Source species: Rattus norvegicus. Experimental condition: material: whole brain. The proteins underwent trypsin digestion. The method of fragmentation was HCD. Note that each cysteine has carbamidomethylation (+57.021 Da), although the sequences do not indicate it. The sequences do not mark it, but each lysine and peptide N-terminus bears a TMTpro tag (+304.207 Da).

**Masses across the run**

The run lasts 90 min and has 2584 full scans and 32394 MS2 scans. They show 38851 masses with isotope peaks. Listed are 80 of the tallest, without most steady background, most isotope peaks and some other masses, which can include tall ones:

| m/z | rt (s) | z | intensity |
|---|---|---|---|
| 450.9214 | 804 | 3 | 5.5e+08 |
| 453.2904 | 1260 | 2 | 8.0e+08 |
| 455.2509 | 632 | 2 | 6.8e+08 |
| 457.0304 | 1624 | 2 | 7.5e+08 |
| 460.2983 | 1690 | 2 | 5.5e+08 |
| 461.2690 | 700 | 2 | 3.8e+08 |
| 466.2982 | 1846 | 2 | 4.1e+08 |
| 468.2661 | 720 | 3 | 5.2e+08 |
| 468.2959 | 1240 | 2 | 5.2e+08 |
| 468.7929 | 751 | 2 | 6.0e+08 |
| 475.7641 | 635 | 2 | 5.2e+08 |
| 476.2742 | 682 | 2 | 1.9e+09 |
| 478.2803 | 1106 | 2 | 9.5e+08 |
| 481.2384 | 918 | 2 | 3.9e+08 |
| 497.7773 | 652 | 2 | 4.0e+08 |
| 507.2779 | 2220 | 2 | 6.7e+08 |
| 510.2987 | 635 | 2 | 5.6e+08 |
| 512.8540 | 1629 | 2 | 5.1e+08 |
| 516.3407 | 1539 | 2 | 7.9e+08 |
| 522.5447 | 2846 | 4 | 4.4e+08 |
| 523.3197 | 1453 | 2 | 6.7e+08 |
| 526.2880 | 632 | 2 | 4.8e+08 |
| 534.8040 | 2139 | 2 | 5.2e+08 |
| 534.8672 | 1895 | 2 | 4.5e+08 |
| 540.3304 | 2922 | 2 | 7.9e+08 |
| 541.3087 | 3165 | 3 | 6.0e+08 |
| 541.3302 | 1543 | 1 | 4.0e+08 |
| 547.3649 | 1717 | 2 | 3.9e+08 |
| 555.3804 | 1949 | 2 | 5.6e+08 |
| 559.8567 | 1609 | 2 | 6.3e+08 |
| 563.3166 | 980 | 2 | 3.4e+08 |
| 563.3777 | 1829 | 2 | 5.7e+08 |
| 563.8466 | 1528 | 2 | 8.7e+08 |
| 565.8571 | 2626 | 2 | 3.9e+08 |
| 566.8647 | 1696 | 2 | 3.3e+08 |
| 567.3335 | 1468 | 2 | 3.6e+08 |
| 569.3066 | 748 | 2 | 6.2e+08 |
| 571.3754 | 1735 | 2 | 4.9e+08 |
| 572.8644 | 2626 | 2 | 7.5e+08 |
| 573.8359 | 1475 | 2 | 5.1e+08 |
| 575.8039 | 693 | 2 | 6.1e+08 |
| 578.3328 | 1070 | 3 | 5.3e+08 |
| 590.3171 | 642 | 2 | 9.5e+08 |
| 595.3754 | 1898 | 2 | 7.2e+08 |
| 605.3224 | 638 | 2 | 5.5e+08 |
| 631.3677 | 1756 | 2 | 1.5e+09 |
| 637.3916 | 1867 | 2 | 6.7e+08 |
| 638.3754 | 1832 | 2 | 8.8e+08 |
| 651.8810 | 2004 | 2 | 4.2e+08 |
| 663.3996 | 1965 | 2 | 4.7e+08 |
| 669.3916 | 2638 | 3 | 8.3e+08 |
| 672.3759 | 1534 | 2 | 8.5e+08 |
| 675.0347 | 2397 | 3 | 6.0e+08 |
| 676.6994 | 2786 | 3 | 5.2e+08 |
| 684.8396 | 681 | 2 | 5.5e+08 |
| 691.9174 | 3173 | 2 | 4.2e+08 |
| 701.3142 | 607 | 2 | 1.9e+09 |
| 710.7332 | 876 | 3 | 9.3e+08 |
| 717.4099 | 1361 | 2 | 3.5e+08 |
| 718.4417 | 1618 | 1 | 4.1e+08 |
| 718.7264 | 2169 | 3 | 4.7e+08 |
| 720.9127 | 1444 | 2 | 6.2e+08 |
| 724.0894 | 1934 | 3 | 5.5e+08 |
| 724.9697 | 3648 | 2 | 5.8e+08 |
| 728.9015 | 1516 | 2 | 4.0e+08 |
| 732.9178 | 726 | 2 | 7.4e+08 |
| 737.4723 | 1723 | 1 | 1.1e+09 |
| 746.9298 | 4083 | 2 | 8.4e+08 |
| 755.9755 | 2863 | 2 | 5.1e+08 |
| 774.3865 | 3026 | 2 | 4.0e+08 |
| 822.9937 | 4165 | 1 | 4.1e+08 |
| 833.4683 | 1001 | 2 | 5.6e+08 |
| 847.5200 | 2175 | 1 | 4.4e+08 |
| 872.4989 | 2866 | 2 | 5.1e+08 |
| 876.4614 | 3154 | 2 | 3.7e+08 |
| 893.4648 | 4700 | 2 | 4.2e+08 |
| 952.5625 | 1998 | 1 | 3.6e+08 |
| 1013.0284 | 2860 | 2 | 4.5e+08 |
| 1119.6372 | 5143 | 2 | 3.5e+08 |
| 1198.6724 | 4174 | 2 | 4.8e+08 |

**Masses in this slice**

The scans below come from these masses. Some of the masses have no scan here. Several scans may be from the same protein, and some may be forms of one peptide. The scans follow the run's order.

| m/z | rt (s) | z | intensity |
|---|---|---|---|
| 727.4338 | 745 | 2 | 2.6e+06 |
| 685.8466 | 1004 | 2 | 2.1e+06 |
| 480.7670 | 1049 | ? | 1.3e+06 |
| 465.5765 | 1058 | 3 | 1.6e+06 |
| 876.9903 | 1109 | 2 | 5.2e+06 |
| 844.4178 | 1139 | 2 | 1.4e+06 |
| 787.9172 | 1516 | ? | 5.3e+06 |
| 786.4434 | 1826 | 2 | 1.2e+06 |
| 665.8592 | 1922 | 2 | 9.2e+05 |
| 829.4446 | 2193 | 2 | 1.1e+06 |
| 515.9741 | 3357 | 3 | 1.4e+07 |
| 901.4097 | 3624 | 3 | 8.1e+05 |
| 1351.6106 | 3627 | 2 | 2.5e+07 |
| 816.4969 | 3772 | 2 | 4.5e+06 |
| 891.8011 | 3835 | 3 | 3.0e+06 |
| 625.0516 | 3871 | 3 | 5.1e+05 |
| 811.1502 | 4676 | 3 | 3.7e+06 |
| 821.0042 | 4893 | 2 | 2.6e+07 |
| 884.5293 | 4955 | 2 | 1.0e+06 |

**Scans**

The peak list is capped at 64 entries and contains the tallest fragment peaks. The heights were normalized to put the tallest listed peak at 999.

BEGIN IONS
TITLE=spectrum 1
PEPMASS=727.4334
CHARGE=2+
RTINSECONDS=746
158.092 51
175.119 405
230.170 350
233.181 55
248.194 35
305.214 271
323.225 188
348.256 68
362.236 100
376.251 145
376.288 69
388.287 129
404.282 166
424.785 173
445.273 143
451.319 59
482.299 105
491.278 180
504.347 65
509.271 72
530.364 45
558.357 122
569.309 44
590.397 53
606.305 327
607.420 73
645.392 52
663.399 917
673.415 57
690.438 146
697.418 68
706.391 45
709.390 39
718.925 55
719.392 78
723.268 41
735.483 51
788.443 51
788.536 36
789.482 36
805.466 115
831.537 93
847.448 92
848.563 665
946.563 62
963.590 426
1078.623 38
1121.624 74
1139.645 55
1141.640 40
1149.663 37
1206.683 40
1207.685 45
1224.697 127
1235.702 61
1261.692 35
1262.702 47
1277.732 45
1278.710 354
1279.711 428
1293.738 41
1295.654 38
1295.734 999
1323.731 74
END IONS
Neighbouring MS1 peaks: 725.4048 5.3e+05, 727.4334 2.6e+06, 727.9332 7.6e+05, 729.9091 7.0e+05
Proposed sequence: ADDIQKR [0.75]; ADDLQKR [0.20]
The I/L forms fit the peaks equally well.
From: Spectrin beta chain (Sptbn1, A6JQC5)
Fragment assignments (first sequence): 175.119 (y1); 607.420 (y2); 735.483 (y3); 848.563 (y4); 424.785 (y4^2); 963.590 (y5); 482.299 (y5^2); 1078.623 (y6); 376.251 (b1); 491.278 (b2); 606.305 (b3); 719.392 (b4); 847.448 (b5); 158.092 (y1-NH3); 590.397 (y2-NH3); 831.537 (y4-NH3); 946.563 (y5-NH3); 348.256 (a1); 718.925 (precursor-NH3^2); 789.482 (internal-DIQK); 305.214 (whole tag)

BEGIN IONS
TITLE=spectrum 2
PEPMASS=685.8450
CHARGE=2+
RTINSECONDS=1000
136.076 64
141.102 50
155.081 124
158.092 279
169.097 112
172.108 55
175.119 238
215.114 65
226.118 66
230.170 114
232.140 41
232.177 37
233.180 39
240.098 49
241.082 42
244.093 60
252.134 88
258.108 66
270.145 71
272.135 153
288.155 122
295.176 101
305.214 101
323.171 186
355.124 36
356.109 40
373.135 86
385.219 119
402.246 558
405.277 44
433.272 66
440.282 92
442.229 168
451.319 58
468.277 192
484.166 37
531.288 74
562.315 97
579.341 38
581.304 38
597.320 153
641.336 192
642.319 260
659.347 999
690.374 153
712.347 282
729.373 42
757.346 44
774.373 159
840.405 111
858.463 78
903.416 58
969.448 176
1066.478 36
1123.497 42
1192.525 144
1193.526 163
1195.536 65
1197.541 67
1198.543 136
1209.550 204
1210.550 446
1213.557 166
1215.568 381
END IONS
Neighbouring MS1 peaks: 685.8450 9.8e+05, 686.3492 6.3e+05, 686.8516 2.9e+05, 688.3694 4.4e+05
Proposed sequence: YEDQELGGR [0.99]
From: Tyrosine-protein kinase BAZ1B (Baz1b, A6J0E2)
Fragment assignments: 175.119 (y1); 232.140 (y2); 402.246 (y4); 531.288 (y5); 659.347 (y6); 774.373 (y7); 903.416 (y8); 468.277 (b1); 597.320 (b2); 712.347 (b3); 840.405 (b4); 969.448 (b5); 158.092 (y1-NH3); 215.114 (y2-NH3); 272.135 (y3-NH3); 385.219 (y4-NH3); 641.336 (y6-H2O); 642.319 (y6-NH3); 757.346 (y7-NH3); 440.282 (a1); 240.098 (internal-QE-H2O); 244.093 (internal-DQ); 258.108 (internal-QE); 355.124 (internal-EDQ-H2O); 373.135 (internal-EDQ); 136.076 (imm(Y)); 305.214 (whole tag)

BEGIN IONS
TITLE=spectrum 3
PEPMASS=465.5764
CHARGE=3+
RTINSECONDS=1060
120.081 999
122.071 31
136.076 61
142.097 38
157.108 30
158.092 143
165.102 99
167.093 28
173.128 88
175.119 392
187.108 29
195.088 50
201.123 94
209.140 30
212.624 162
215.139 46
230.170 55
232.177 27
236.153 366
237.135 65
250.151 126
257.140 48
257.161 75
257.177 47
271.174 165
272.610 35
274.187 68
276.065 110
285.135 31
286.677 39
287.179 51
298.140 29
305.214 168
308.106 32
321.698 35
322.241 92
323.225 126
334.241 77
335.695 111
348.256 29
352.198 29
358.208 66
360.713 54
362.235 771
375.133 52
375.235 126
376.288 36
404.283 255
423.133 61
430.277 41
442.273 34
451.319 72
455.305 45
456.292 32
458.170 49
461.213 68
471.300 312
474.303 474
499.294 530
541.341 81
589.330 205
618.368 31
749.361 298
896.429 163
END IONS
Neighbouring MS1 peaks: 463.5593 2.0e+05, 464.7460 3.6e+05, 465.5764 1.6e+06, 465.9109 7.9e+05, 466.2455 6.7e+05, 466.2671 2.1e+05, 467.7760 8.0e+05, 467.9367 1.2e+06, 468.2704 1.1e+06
Proposed sequence: GHFCDVTVR [0.99]
From: Zinc finger and BTB domain containing 20 (Zbtb20, D4A1U1)
Fragment assignments: 175.119 (y1); 274.187 (y2); 375.235 (y3); 474.303 (y4); 589.330 (y5); 749.361 (y6); 896.429 (y7); 362.235 (b1); 499.294 (b2); 250.151 (b2^2); 461.213 (b5^2); 157.108 (y1-H2O); 158.092 (y1-NH3); 257.161 (y2-NH3); 358.208 (y3-NH3); 456.292 (y4-H2O); 334.241 (a1); 471.300 (a2); 618.368 (a3); 173.128 (internal-VT-CO); 201.123 (internal-VT); 257.140 (internal-HF-CO); 276.065 (internal-CD); 285.135 (internal-HF); 308.106 (internal-FC); 375.133 (internal-CDV); 423.133 (internal-FCD); 120.081 (imm(F)); 305.214 (whole tag)

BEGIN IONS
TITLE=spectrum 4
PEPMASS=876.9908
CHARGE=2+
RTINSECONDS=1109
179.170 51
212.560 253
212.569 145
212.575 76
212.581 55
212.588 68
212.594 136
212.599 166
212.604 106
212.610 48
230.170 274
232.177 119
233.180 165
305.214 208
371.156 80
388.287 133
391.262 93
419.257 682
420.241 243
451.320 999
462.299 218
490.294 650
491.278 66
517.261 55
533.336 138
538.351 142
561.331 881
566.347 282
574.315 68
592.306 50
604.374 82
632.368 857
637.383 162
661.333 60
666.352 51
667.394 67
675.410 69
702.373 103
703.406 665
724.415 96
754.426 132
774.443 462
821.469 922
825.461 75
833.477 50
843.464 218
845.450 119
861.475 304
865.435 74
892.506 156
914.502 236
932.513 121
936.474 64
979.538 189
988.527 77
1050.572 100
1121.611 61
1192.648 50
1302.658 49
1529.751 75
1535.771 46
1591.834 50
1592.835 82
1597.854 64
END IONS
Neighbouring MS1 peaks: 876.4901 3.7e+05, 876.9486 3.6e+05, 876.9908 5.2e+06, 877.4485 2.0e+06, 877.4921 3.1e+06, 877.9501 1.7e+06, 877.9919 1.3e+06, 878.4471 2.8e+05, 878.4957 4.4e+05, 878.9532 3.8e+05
Proposed sequence: NAAAAASAPSADK [0.99]
From: Large ribosomal subunit protein mL53 (Mrpl53, B2RYW4)
Fragment assignments: 451.320 (y1); 566.347 (y2); 637.383 (y3); 724.415 (y4); 821.469 (y5); 892.506 (y6); 979.538 (y7); 1050.572 (y8); 1121.611 (y9); 1192.648 (y10); 419.257 (b1); 490.294 (b2); 561.331 (b3); 632.368 (b4); 703.406 (b5); 774.443 (b6); 861.475 (b7); 932.513 (b8); 1302.658 (b12); 843.464 (b7-H2O); 914.502 (b8-H2O); 391.262 (a1); 462.299 (a2); 533.336 (a3); 604.374 (a4); 675.410 (a5); 833.477 (a7); 371.156 (internal-PSAD); 305.214 (whole tag)
Likely interfering peptide: DAM[+15.9949]QYASESK [z=2] - 491.278 (b2); 538.351 (y2); 667.394 (y3); 754.426 (y4); 825.461 (y5); 988.527 (y6)

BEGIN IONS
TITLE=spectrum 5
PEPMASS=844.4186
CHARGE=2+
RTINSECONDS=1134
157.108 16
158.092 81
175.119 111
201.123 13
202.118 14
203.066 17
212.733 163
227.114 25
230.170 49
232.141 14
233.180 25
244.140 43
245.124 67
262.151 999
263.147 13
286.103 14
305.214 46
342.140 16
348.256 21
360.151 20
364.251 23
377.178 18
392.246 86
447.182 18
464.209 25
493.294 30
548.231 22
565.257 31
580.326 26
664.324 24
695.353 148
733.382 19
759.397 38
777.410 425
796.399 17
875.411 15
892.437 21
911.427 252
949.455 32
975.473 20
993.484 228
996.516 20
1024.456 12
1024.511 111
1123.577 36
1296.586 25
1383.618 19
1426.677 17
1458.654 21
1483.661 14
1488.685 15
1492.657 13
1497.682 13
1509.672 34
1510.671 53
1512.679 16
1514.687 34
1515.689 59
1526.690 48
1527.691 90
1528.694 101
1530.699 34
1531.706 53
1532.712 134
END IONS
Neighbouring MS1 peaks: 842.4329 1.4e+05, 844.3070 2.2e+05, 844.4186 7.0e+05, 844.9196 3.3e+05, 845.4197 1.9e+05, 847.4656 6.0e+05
Proposed sequence: STSDTDLVTSDSR [0.99]
From: HECT-type E3 ubiquitin transferase (Hecw1, A6K9C4)
Fragment assignments: 175.119 (y1); 262.151 (y2); 377.178 (y3); 464.209 (y4); 565.257 (y5); 664.324 (y6); 777.410 (y7); 892.437 (y8); 993.484 (y9); 1296.586 (y12); 392.246 (b1); 493.294 (b2); 580.326 (b3); 695.353 (b4); 796.399 (b5); 911.427 (b6); 1024.511 (b7); 1123.577 (b8); 1426.677 (b11); 157.108 (y1-H2O); 158.092 (y1-NH3); 244.140 (y2-H2O); 245.124 (y2-NH3); 360.151 (y3-NH3); 447.182 (y4-NH3); 548.231 (y5-NH3); 759.397 (y7-H2O); 875.411 (y8-NH3); 975.473 (y9-H2O); 364.251 (a1); 996.516 (a7); 201.123 (internal-VT); 203.066 (internal-SD); 305.214 (whole tag)

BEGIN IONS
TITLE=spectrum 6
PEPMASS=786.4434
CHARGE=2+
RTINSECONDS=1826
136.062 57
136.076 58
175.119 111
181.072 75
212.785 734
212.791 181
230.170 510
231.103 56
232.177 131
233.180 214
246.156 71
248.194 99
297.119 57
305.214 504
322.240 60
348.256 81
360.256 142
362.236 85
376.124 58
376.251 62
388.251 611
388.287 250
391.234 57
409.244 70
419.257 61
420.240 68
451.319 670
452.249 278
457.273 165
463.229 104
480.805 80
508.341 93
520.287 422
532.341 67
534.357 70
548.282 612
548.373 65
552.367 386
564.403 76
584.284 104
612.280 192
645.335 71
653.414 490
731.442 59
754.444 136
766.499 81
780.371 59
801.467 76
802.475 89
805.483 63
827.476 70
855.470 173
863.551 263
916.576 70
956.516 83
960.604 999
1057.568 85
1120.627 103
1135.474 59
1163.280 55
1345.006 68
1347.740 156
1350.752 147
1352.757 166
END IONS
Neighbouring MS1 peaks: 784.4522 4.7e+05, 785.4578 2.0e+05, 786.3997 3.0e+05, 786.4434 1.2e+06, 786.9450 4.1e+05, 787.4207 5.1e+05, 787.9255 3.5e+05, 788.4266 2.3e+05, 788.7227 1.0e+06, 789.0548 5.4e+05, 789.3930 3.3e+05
Proposed sequence: M[+15.9949]CPPLTTK [0.99]
From: WD repeat domain 11 (Wdr11, A0A8I6ACB1)
Fragment assignments: 451.319 (y1); 552.367 (y2); 653.414 (y3); 766.499 (y4); 863.551 (y5); 960.604 (y6); 480.805 (y6^2); 1120.627 (y7); 452.249 (b1); 612.280 (b2); 534.357 (y2-H2O); 548.282 (b2-CH4SO); 645.335 (b3-CH4SO); 855.470 (b5-CH4SO); 956.516 (b6-CH4SO); 1057.568 (b7-CH4SO); 584.284 (a2); 754.444 (precursor-CH4SO^2); 409.244 (internal-PPLT); 305.214 (whole tag)

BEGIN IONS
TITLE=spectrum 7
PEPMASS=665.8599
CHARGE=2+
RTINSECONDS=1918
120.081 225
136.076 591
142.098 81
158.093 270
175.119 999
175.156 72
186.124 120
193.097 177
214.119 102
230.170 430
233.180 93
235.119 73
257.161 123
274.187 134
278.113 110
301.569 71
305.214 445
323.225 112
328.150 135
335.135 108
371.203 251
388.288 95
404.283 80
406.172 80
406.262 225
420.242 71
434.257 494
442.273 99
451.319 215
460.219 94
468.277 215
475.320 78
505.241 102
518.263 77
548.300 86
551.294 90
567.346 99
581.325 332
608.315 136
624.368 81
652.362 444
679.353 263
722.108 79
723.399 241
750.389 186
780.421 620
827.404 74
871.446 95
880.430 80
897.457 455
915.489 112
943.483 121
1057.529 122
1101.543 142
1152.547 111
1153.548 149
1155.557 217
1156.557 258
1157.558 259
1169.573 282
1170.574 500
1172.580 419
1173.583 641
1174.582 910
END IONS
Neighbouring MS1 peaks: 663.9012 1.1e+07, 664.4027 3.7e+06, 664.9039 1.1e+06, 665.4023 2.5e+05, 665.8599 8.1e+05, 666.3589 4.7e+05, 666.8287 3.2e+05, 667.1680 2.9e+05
Proposed sequence: EFAAGYNVR [0.99]
From: Phospholipid hydroperoxide glutathione peroxidase (Gpx4, P36970)
Fragment assignments: 175.119 (y1); 274.187 (y2); 551.294 (y4); 608.315 (y5); 679.353 (y6); 750.389 (y7); 897.457 (y8); 434.257 (b1); 581.325 (b2); 652.362 (b3); 723.399 (b4); 780.421 (b5); 943.483 (b6); 1057.529 (b7); 158.093 (y1-NH3); 257.161 (y2-NH3); 371.203 (y3-NH3); 880.430 (y8-NH3); 406.262 (a1); 624.368 (a3); 915.489 (a6); 186.124 (internal-NV-CO); 214.119 (internal-NV); 278.113 (internal-YN); 335.135 (internal-GYN); 406.172 (internal-AGYN); 120.081 (imm(F)); 136.076 (imm(Y)); 305.214 (whole tag)

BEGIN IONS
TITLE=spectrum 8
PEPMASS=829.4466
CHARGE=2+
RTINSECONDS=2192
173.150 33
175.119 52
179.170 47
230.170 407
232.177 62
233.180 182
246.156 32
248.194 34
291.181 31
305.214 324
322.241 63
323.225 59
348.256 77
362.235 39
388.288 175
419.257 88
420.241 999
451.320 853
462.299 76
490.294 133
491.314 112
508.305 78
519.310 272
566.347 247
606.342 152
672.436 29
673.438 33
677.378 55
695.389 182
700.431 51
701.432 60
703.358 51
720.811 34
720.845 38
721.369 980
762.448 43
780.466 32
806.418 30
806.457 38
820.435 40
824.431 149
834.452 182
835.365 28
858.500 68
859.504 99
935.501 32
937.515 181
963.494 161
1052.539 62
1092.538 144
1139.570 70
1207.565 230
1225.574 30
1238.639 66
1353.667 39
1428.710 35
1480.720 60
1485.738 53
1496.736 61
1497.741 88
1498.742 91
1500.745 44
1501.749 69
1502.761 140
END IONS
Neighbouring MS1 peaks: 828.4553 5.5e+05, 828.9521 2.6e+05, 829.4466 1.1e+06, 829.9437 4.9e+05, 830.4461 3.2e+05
Proposed sequence: DVSDIEEDK [0.90]
From: Hexokinase-2 (Hk2, P27881)
Fragment assignments: 451.320 (y1); 566.347 (y2); 695.389 (y3); 824.431 (y4); 937.515 (y5); 1052.539 (y6); 1139.570 (y7); 1238.639 (y8); 420.241 (b1); 519.310 (b2); 606.342 (b3); 721.369 (b4); 834.452 (b5); 963.494 (b6); 1092.538 (b7); 1207.565 (b8); 677.378 (y3-H2O); 806.418 (y4-H2O); 703.358 (b4-H2O); 491.314 (a2); 806.457 (a5); 935.501 (a6); 820.435 (precursor-H2O^2); 305.214 (whole tag)

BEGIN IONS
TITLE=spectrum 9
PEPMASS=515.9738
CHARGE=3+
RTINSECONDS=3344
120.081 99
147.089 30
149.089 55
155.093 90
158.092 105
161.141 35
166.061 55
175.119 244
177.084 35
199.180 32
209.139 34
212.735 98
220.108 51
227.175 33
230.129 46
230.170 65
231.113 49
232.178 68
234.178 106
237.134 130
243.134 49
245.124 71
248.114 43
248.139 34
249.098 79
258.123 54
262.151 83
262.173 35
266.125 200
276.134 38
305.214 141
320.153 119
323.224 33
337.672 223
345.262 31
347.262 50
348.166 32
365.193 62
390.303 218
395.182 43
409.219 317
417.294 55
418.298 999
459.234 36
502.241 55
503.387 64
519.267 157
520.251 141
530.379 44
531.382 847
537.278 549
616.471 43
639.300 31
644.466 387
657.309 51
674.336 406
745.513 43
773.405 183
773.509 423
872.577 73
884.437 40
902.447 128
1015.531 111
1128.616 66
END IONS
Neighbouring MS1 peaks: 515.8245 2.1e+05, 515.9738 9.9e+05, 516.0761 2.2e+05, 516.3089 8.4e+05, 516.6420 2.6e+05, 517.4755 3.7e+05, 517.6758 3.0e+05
Proposed sequence: LILEVHQFSR [0.99]
From: Spectrin beta chain (Sptbn1, A6JQC5)
Fragment assignments: 175.119 (y1); 262.151 (y2); 409.219 (y3); 537.278 (y4); 674.336 (y5); 337.672 (y5^2); 773.405 (y6); 902.447 (y7); 1015.531 (y8); 1128.616 (y9); 418.298 (b1); 531.382 (b2); 644.466 (b3); 773.509 (b4); 872.577 (b5); 158.092 (y1-NH3); 245.124 (y2-NH3); 519.267 (y4-H2O); 520.251 (y4-NH3); 657.309 (y5-NH3); 884.437 (y7-H2O); 390.303 (a1); 503.387 (a2); 616.471 (a3); 745.513 (a4); 199.180 (internal-IL-CO); 209.139 (internal-VH-CO); 227.175 (internal-IL); 237.134 (internal-VH); 243.134 (internal-LE); 248.139 (internal-QF-CO); 266.125 (internal-HQ); 276.134 (internal-QF); 365.193 (internal-VHQ); 120.081 (imm(F)); 305.214 (whole tag)

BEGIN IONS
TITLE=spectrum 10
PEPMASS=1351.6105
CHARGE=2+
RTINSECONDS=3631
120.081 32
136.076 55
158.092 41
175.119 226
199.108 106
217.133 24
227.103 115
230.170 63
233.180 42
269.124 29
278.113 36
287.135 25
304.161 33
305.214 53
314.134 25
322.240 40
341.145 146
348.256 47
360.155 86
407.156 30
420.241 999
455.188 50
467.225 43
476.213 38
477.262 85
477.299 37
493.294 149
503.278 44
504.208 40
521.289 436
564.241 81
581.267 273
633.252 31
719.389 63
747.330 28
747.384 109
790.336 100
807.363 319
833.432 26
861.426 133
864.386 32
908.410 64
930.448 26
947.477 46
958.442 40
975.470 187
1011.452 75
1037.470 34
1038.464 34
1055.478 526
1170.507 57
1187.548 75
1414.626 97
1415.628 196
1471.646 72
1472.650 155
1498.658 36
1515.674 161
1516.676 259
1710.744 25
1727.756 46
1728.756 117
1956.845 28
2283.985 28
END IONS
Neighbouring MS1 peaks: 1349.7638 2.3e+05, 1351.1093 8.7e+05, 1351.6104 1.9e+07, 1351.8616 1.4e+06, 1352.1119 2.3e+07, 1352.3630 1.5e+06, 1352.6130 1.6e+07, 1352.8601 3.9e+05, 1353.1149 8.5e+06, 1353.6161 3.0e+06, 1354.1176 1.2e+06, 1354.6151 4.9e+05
Proposed sequence: DTPENNPDTPFDFTPENYER [0.99]
From: NADH dehydrogenase [ubiquinone] flavoprotein 2, mitochondrial (Ndufv2, P19234)
Fragment assignments: 175.119 (y1); 304.161 (y2); 467.225 (y3); 581.267 (y4); 807.363 (y6); 908.410 (y7); 1055.478 (y8); 1170.507 (y9); 1414.626 (y11); 1515.674 (y12); 1727.756 (y14); 864.386 (y14^2); 420.241 (b1); 521.289 (b2); 747.384 (b4); 861.426 (b5); 975.470 (b6); 1187.548 (b8); 158.092 (y1-NH3); 287.135 (y2-NH3); 564.241 (y4-NH3); 790.336 (y6-NH3); 1037.470 (y8-H2O); 1498.658 (y12-NH3); 503.278 (b2-H2O); 958.442 (b6-NH3); 493.294 (a2); 719.389 (a4); 833.432 (a5); 947.477 (a6); 199.108 (internal-TP); 227.103 (internal-PE); 278.113 (internal-NY); 314.134 (internal-PDT); 341.145 (internal-PEN); 360.155 (internal-PFD); 407.156 (internal-ENY); 455.188 (internal-PENN); 504.208 (internal-PENY); 633.252 (internal-PENYE); 120.081 (imm(F)); 136.076 (imm(Y)); 305.214 (whole tag); 1038.464 (y8-H2O 13C); 1516.676 (y12 13C)

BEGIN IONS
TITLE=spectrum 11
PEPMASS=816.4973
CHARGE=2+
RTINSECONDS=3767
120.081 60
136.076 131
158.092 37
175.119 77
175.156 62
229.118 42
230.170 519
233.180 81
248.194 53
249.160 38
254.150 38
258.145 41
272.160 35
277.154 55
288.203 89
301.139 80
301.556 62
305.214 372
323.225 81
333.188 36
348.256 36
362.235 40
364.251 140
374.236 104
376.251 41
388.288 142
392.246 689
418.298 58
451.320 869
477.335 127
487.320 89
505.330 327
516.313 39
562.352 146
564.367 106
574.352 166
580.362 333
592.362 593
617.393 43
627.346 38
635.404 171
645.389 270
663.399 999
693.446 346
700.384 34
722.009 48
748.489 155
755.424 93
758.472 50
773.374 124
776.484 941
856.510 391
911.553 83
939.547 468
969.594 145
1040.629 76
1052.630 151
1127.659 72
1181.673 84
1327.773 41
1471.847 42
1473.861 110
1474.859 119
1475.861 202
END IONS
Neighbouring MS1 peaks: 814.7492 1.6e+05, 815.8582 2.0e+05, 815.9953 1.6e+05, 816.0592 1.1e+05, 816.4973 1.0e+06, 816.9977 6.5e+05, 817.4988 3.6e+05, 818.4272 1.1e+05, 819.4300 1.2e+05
Proposed sequence: SLSAIYLEK [0.99]
From: Plectin (Plec, P30427)
Fragment assignments: 451.320 (y1); 580.362 (y2); 693.446 (y3); 856.510 (y4); 969.594 (y5); 1040.629 (y6); 1127.659 (y7); 392.246 (b1); 505.330 (b2); 592.362 (b3); 663.399 (b4); 776.484 (b5); 939.547 (b6); 1052.630 (b7); 1181.673 (b8); 562.352 (y2-H2O); 487.320 (b2-H2O); 574.352 (b3-H2O); 645.389 (b4-H2O); 758.472 (b5-H2O); 364.251 (a1); 477.335 (a2); 564.367 (a3); 635.404 (a4); 748.489 (a5); 911.553 (a6); 249.160 (internal-IY-CO); 254.150 (internal-LSA-H2O); 272.160 (internal-LSA); 277.154 (internal-IY); 136.076 (imm(Y)); 305.214 (whole tag)

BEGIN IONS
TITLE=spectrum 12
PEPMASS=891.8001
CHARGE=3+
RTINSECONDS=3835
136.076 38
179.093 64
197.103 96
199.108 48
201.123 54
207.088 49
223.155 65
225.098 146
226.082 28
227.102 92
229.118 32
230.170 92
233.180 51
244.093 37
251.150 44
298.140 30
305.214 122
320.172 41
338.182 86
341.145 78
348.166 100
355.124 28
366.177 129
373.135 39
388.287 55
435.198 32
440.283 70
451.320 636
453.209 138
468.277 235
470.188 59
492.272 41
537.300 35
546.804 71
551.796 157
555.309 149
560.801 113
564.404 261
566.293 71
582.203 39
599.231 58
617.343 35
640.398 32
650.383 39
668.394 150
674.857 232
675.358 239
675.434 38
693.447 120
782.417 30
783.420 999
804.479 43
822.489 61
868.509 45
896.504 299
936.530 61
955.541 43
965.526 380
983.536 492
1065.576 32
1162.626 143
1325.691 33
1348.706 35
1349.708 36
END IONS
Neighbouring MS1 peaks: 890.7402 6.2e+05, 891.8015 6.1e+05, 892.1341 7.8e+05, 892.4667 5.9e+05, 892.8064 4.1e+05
Proposed sequence: YSLDISHIDYPENEEIK [0.99]
From: WD repeat domain 11 (Wdr11, A0A8I6ACB1)
Fragment assignments: 451.320 (y1); 564.404 (y2); 693.447 (y3); 822.489 (y4); 936.530 (y5); 1065.576 (y6); 1162.626 (y7); 1325.691 (y8); 468.277 (b1); 555.309 (b2); 668.394 (b3); 783.420 (b4); 896.504 (b5); 983.536 (b6); 560.801 (b7^2); 617.343 (b8^2); 1348.706 (b9); 674.857 (b9^2); 675.434 (y3-H2O); 804.479 (y4-H2O); 537.300 (b2-H2O); 650.383 (b3-H2O); 965.526 (b6-H2O); 551.796 (b7-H2O^2); 440.283 (a1); 640.398 (a3); 868.509 (a5); 955.541 (a6); 197.103 (internal-SH-CO); 199.108 (internal-PE-CO); 201.123 (internal-SL); 207.088 (internal-SH-H2O); 223.155 (internal-HI-CO); 225.098 (internal-SH); 226.082 (internal-EN-H2O); 227.102 (internal-PE); 229.118 (internal-LD); 244.093 (internal-EN); 251.150 (internal-HI); 320.172 (internal-ISH-H2O); 338.182 (internal-ISH); 341.145 (internal-PEN); 355.124 (internal-ENE-H2O); 366.177 (internal-HID); 373.135 (internal-ENE); 453.209 (internal-DISH); 470.188 (internal-PENE); 599.231 (internal-PENEE); 136.076 (imm(Y)); 305.214 (whole tag); 675.358 (b9^2 13C); 1349.708 (b9 13C)

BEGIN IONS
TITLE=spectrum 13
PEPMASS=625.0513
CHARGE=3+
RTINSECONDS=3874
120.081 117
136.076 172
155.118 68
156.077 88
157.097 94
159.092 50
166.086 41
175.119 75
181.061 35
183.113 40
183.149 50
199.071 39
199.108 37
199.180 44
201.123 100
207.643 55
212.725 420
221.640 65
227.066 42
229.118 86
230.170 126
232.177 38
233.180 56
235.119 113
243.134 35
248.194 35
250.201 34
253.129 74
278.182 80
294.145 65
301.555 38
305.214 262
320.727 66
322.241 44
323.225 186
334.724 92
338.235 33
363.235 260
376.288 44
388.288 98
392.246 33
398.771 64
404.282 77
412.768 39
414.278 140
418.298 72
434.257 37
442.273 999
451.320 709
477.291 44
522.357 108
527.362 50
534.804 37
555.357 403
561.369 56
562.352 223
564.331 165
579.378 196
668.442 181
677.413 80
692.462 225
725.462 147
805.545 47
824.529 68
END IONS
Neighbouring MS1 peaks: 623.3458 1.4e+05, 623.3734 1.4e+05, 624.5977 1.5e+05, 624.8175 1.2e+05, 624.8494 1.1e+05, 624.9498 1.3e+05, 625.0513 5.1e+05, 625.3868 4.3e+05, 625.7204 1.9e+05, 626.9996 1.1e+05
Proposed sequence: HLLGVEDLLQK [0.99]
From: Spectrin beta chain (Sptbn1, A6JQC5)
Fragment assignments: 451.320 (y1); 579.378 (y2); 692.462 (y3); 805.545 (y4); 442.273 (b1); 221.640 (b1^2); 555.357 (b2); 278.182 (b2^2); 668.442 (b3); 334.724 (b3^2); 725.462 (b4); 363.235 (b4^2); 824.529 (b5); 412.768 (b5^2); 477.291 (b6^2); 534.804 (b7^2); 561.369 (y2-H2O); 562.352 (y2-NH3); 414.278 (a1); 527.362 (a2); 157.097 (internal-GV); 201.123 (internal-VE-CO); 229.118 (internal-VE); 305.214 (whole tag)

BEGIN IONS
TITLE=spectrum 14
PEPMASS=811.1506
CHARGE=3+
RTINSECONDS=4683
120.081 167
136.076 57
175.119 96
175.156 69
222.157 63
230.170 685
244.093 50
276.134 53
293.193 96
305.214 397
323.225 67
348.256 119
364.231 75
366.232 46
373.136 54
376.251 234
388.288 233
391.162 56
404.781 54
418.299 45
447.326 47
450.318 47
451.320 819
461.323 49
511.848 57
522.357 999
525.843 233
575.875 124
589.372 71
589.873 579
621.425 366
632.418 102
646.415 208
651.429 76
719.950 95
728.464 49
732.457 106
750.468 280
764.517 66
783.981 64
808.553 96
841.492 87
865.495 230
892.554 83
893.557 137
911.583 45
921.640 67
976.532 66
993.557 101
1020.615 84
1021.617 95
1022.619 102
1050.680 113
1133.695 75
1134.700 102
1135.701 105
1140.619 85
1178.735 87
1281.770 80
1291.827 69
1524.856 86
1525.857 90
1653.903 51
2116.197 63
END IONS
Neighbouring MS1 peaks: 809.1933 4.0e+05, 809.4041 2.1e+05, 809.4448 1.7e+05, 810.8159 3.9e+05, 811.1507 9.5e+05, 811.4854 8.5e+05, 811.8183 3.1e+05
Proposed sequence: AKLEQLFQDEVAK [0.99]
From: Plectin (Plec, P30427)
Fragment assignments: 451.320 (y1); 522.357 (y2); 621.425 (y3); 750.468 (y4); 865.495 (y5); 993.557 (y6); 1140.619 (y7); 376.251 (b1); 808.553 (b2); 404.781 (b2^2); 921.640 (b3); 461.323 (b3^2); 1050.680 (b4); 525.843 (b4^2); 1178.735 (b5); 589.873 (b5^2); 1291.827 (b6); 646.415 (b6^2); 719.950 (b7^2); 783.981 (b8^2); 841.492 (b9^2); 732.457 (y4-H2O); 976.532 (y6-NH3); 348.256 (a1); 244.093 (internal-QD); 276.134 (internal-FQ); 373.136 (internal-QDE); 391.162 (internal-FQD); 120.081 (imm(F)); 305.214 (whole tag)

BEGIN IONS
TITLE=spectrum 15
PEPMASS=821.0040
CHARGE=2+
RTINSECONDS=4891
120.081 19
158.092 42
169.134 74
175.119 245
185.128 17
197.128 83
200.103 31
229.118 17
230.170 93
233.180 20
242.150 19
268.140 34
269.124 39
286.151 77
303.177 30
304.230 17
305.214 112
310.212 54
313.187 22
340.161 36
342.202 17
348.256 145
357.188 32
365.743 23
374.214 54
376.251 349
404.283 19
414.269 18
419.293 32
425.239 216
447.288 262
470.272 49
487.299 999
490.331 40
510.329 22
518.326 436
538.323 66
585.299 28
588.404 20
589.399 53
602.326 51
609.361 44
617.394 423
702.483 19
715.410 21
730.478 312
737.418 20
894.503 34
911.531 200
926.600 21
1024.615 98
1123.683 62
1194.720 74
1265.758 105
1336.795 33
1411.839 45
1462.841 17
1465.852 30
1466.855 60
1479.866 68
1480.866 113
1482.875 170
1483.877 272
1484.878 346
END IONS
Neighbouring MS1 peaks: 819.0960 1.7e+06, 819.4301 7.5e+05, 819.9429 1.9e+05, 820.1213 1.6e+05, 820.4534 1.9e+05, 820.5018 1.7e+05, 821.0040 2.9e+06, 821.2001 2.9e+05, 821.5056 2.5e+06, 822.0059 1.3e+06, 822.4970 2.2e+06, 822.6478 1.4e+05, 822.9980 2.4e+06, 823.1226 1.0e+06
Proposed sequence: AAAVLPVLDLAQR [0.99]
From: NADH dehydrogenase [ubiquinone] flavoprotein 2, mitochondrial (Ndufv2, P19234)
Fragment assignments: 175.119 (y1); 303.177 (y2); 374.214 (y3); 487.299 (y4); 602.326 (y5); 715.410 (y6); 911.531 (y8); 1024.615 (y9); 1123.683 (y10); 1194.720 (y11); 1265.758 (y12); 376.251 (b1); 447.288 (b2); 518.326 (b3); 617.394 (b4); 730.478 (b5); 926.600 (b7); 158.092 (y1-NH3); 286.151 (y2-NH3); 357.188 (y3-NH3); 470.272 (y4-NH3); 585.299 (y5-NH3); 894.503 (y8-NH3); 348.256 (a1); 419.293 (a2); 490.331 (a3); 589.399 (a4); 702.483 (a5); 169.134 (internal-PV-CO); 185.128 (internal-LA); 197.128 (internal-PV); 200.103 (internal-AQ); 229.118 (internal-LD); 242.150 (internal-AAV); 310.212 (internal-VLP); 313.187 (internal-LAQ); 342.202 (internal-LDL); 425.239 (internal-PVLD); 538.323 (internal-PVLDL); 609.361 (internal-PVLDLA); 305.214 (whole tag)

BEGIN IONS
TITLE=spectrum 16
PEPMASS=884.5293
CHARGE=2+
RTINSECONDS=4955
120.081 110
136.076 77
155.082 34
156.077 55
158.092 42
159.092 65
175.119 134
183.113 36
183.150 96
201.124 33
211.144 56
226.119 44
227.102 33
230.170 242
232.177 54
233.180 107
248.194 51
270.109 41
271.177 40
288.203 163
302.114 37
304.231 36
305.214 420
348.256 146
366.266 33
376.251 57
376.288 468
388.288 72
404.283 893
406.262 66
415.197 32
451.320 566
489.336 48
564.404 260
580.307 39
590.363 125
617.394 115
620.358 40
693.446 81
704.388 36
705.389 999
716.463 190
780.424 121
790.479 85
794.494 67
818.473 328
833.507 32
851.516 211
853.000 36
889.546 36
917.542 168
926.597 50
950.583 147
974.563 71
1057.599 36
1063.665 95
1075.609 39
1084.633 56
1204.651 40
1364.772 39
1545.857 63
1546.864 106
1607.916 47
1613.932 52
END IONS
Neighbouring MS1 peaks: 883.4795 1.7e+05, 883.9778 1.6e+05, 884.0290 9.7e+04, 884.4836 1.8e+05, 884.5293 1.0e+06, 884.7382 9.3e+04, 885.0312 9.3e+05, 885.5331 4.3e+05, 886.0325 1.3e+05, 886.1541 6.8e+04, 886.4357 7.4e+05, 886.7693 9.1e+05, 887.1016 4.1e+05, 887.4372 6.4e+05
Proposed sequence: VWDIVGTELK [0.99]
From: TNF receptor associated factor 7 (Traf7, A0A8I6AMJ5)
Fragment assignments: 451.320 (y1); 564.404 (y2); 693.446 (y3); 794.494 (y4); 851.516 (y5); 950.583 (y6); 1063.665 (y7); 1364.772 (y9); 404.283 (b1); 590.363 (b2); 705.389 (b3); 818.473 (b4); 917.542 (b5); 974.563 (b6); 1075.609 (b7); 1204.651 (b8); 833.507 (y5-H2O); 1057.599 (b7-H2O); 376.288 (a1); 790.479 (a4); 889.546 (a5); 302.114 (internal-WD); 415.197 (internal-WDI); 159.092 (imm(W)); 305.214 (whole tag)

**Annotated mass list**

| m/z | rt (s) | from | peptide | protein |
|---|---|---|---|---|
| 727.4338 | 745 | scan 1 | ADDIQKR (I or L uncertain) | Sptbn1 |
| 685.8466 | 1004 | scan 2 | YEDQELGGR | Baz1b |
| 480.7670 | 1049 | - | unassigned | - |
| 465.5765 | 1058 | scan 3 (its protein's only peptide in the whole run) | GHFCDVTVR | Zbtb20 (rests on one peptide) |
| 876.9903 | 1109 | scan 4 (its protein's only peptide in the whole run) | NAAAAASAPSADK | Mrpl53 (rests on one peptide) |
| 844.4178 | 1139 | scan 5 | STSDTDLVTSDSR | Hecw1 |
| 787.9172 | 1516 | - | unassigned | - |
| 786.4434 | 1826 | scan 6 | M[+15.9949]CPPLTTK | Wdr11 |
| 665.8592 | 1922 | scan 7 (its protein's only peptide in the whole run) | EFAAGYNVR | Gpx4 (rests on one peptide) |
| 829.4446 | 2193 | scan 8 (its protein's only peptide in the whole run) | DVSDIEEDK | Hk2 (rests on one peptide) |
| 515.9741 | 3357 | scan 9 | LILEVHQFSR | Sptbn1 |
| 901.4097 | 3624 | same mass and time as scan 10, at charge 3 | DTPENNPDTPFDFTPENYER | Ndufv2 |
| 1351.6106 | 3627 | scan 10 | DTPENNPDTPFDFTPENYER | Ndufv2 |
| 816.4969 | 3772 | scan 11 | SLSAIYLEK | Plec |
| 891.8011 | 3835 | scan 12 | YSLDISHIDYPENEEIK | Wdr11 |
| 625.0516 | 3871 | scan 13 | HLLGVEDLLQK | Sptbn1 |
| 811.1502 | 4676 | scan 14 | AKLEQLFQDEVAK | Plec |
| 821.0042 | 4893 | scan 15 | AAAVLPVLDLAQR | Ndufv2 |
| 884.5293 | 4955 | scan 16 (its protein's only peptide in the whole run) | VWDIVGTELK | Traf7 (rests on one peptide) |

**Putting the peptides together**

- Scans 1, 9 and 13: 3 peptides of Spectrin beta chain (Sptbn1, A6JQC5). These scans cover residues 559-569, 1879-1885 and 2015-2024 of its 2363 residues.
- Scans 6 and 12: 2 peptides of WD repeat domain 11 (Wdr11, A0A8I6ACB1). These scans cover residues 472-479 and 868-884 of its 1224 residues.
- Scans 10 and 15: 2 peptides of NADH dehydrogenase [ubiquinone] flavoprotein 2, mitochondrial (Ndufv2, P19234). These scans cover residues 42-61 and 75-87 of its 248 residues.
- Scans 11 and 14: 2 peptides of Plectin (Plec, P30427). These scans cover residues 1219-1227 and 2654-2666 of its 4687 residues.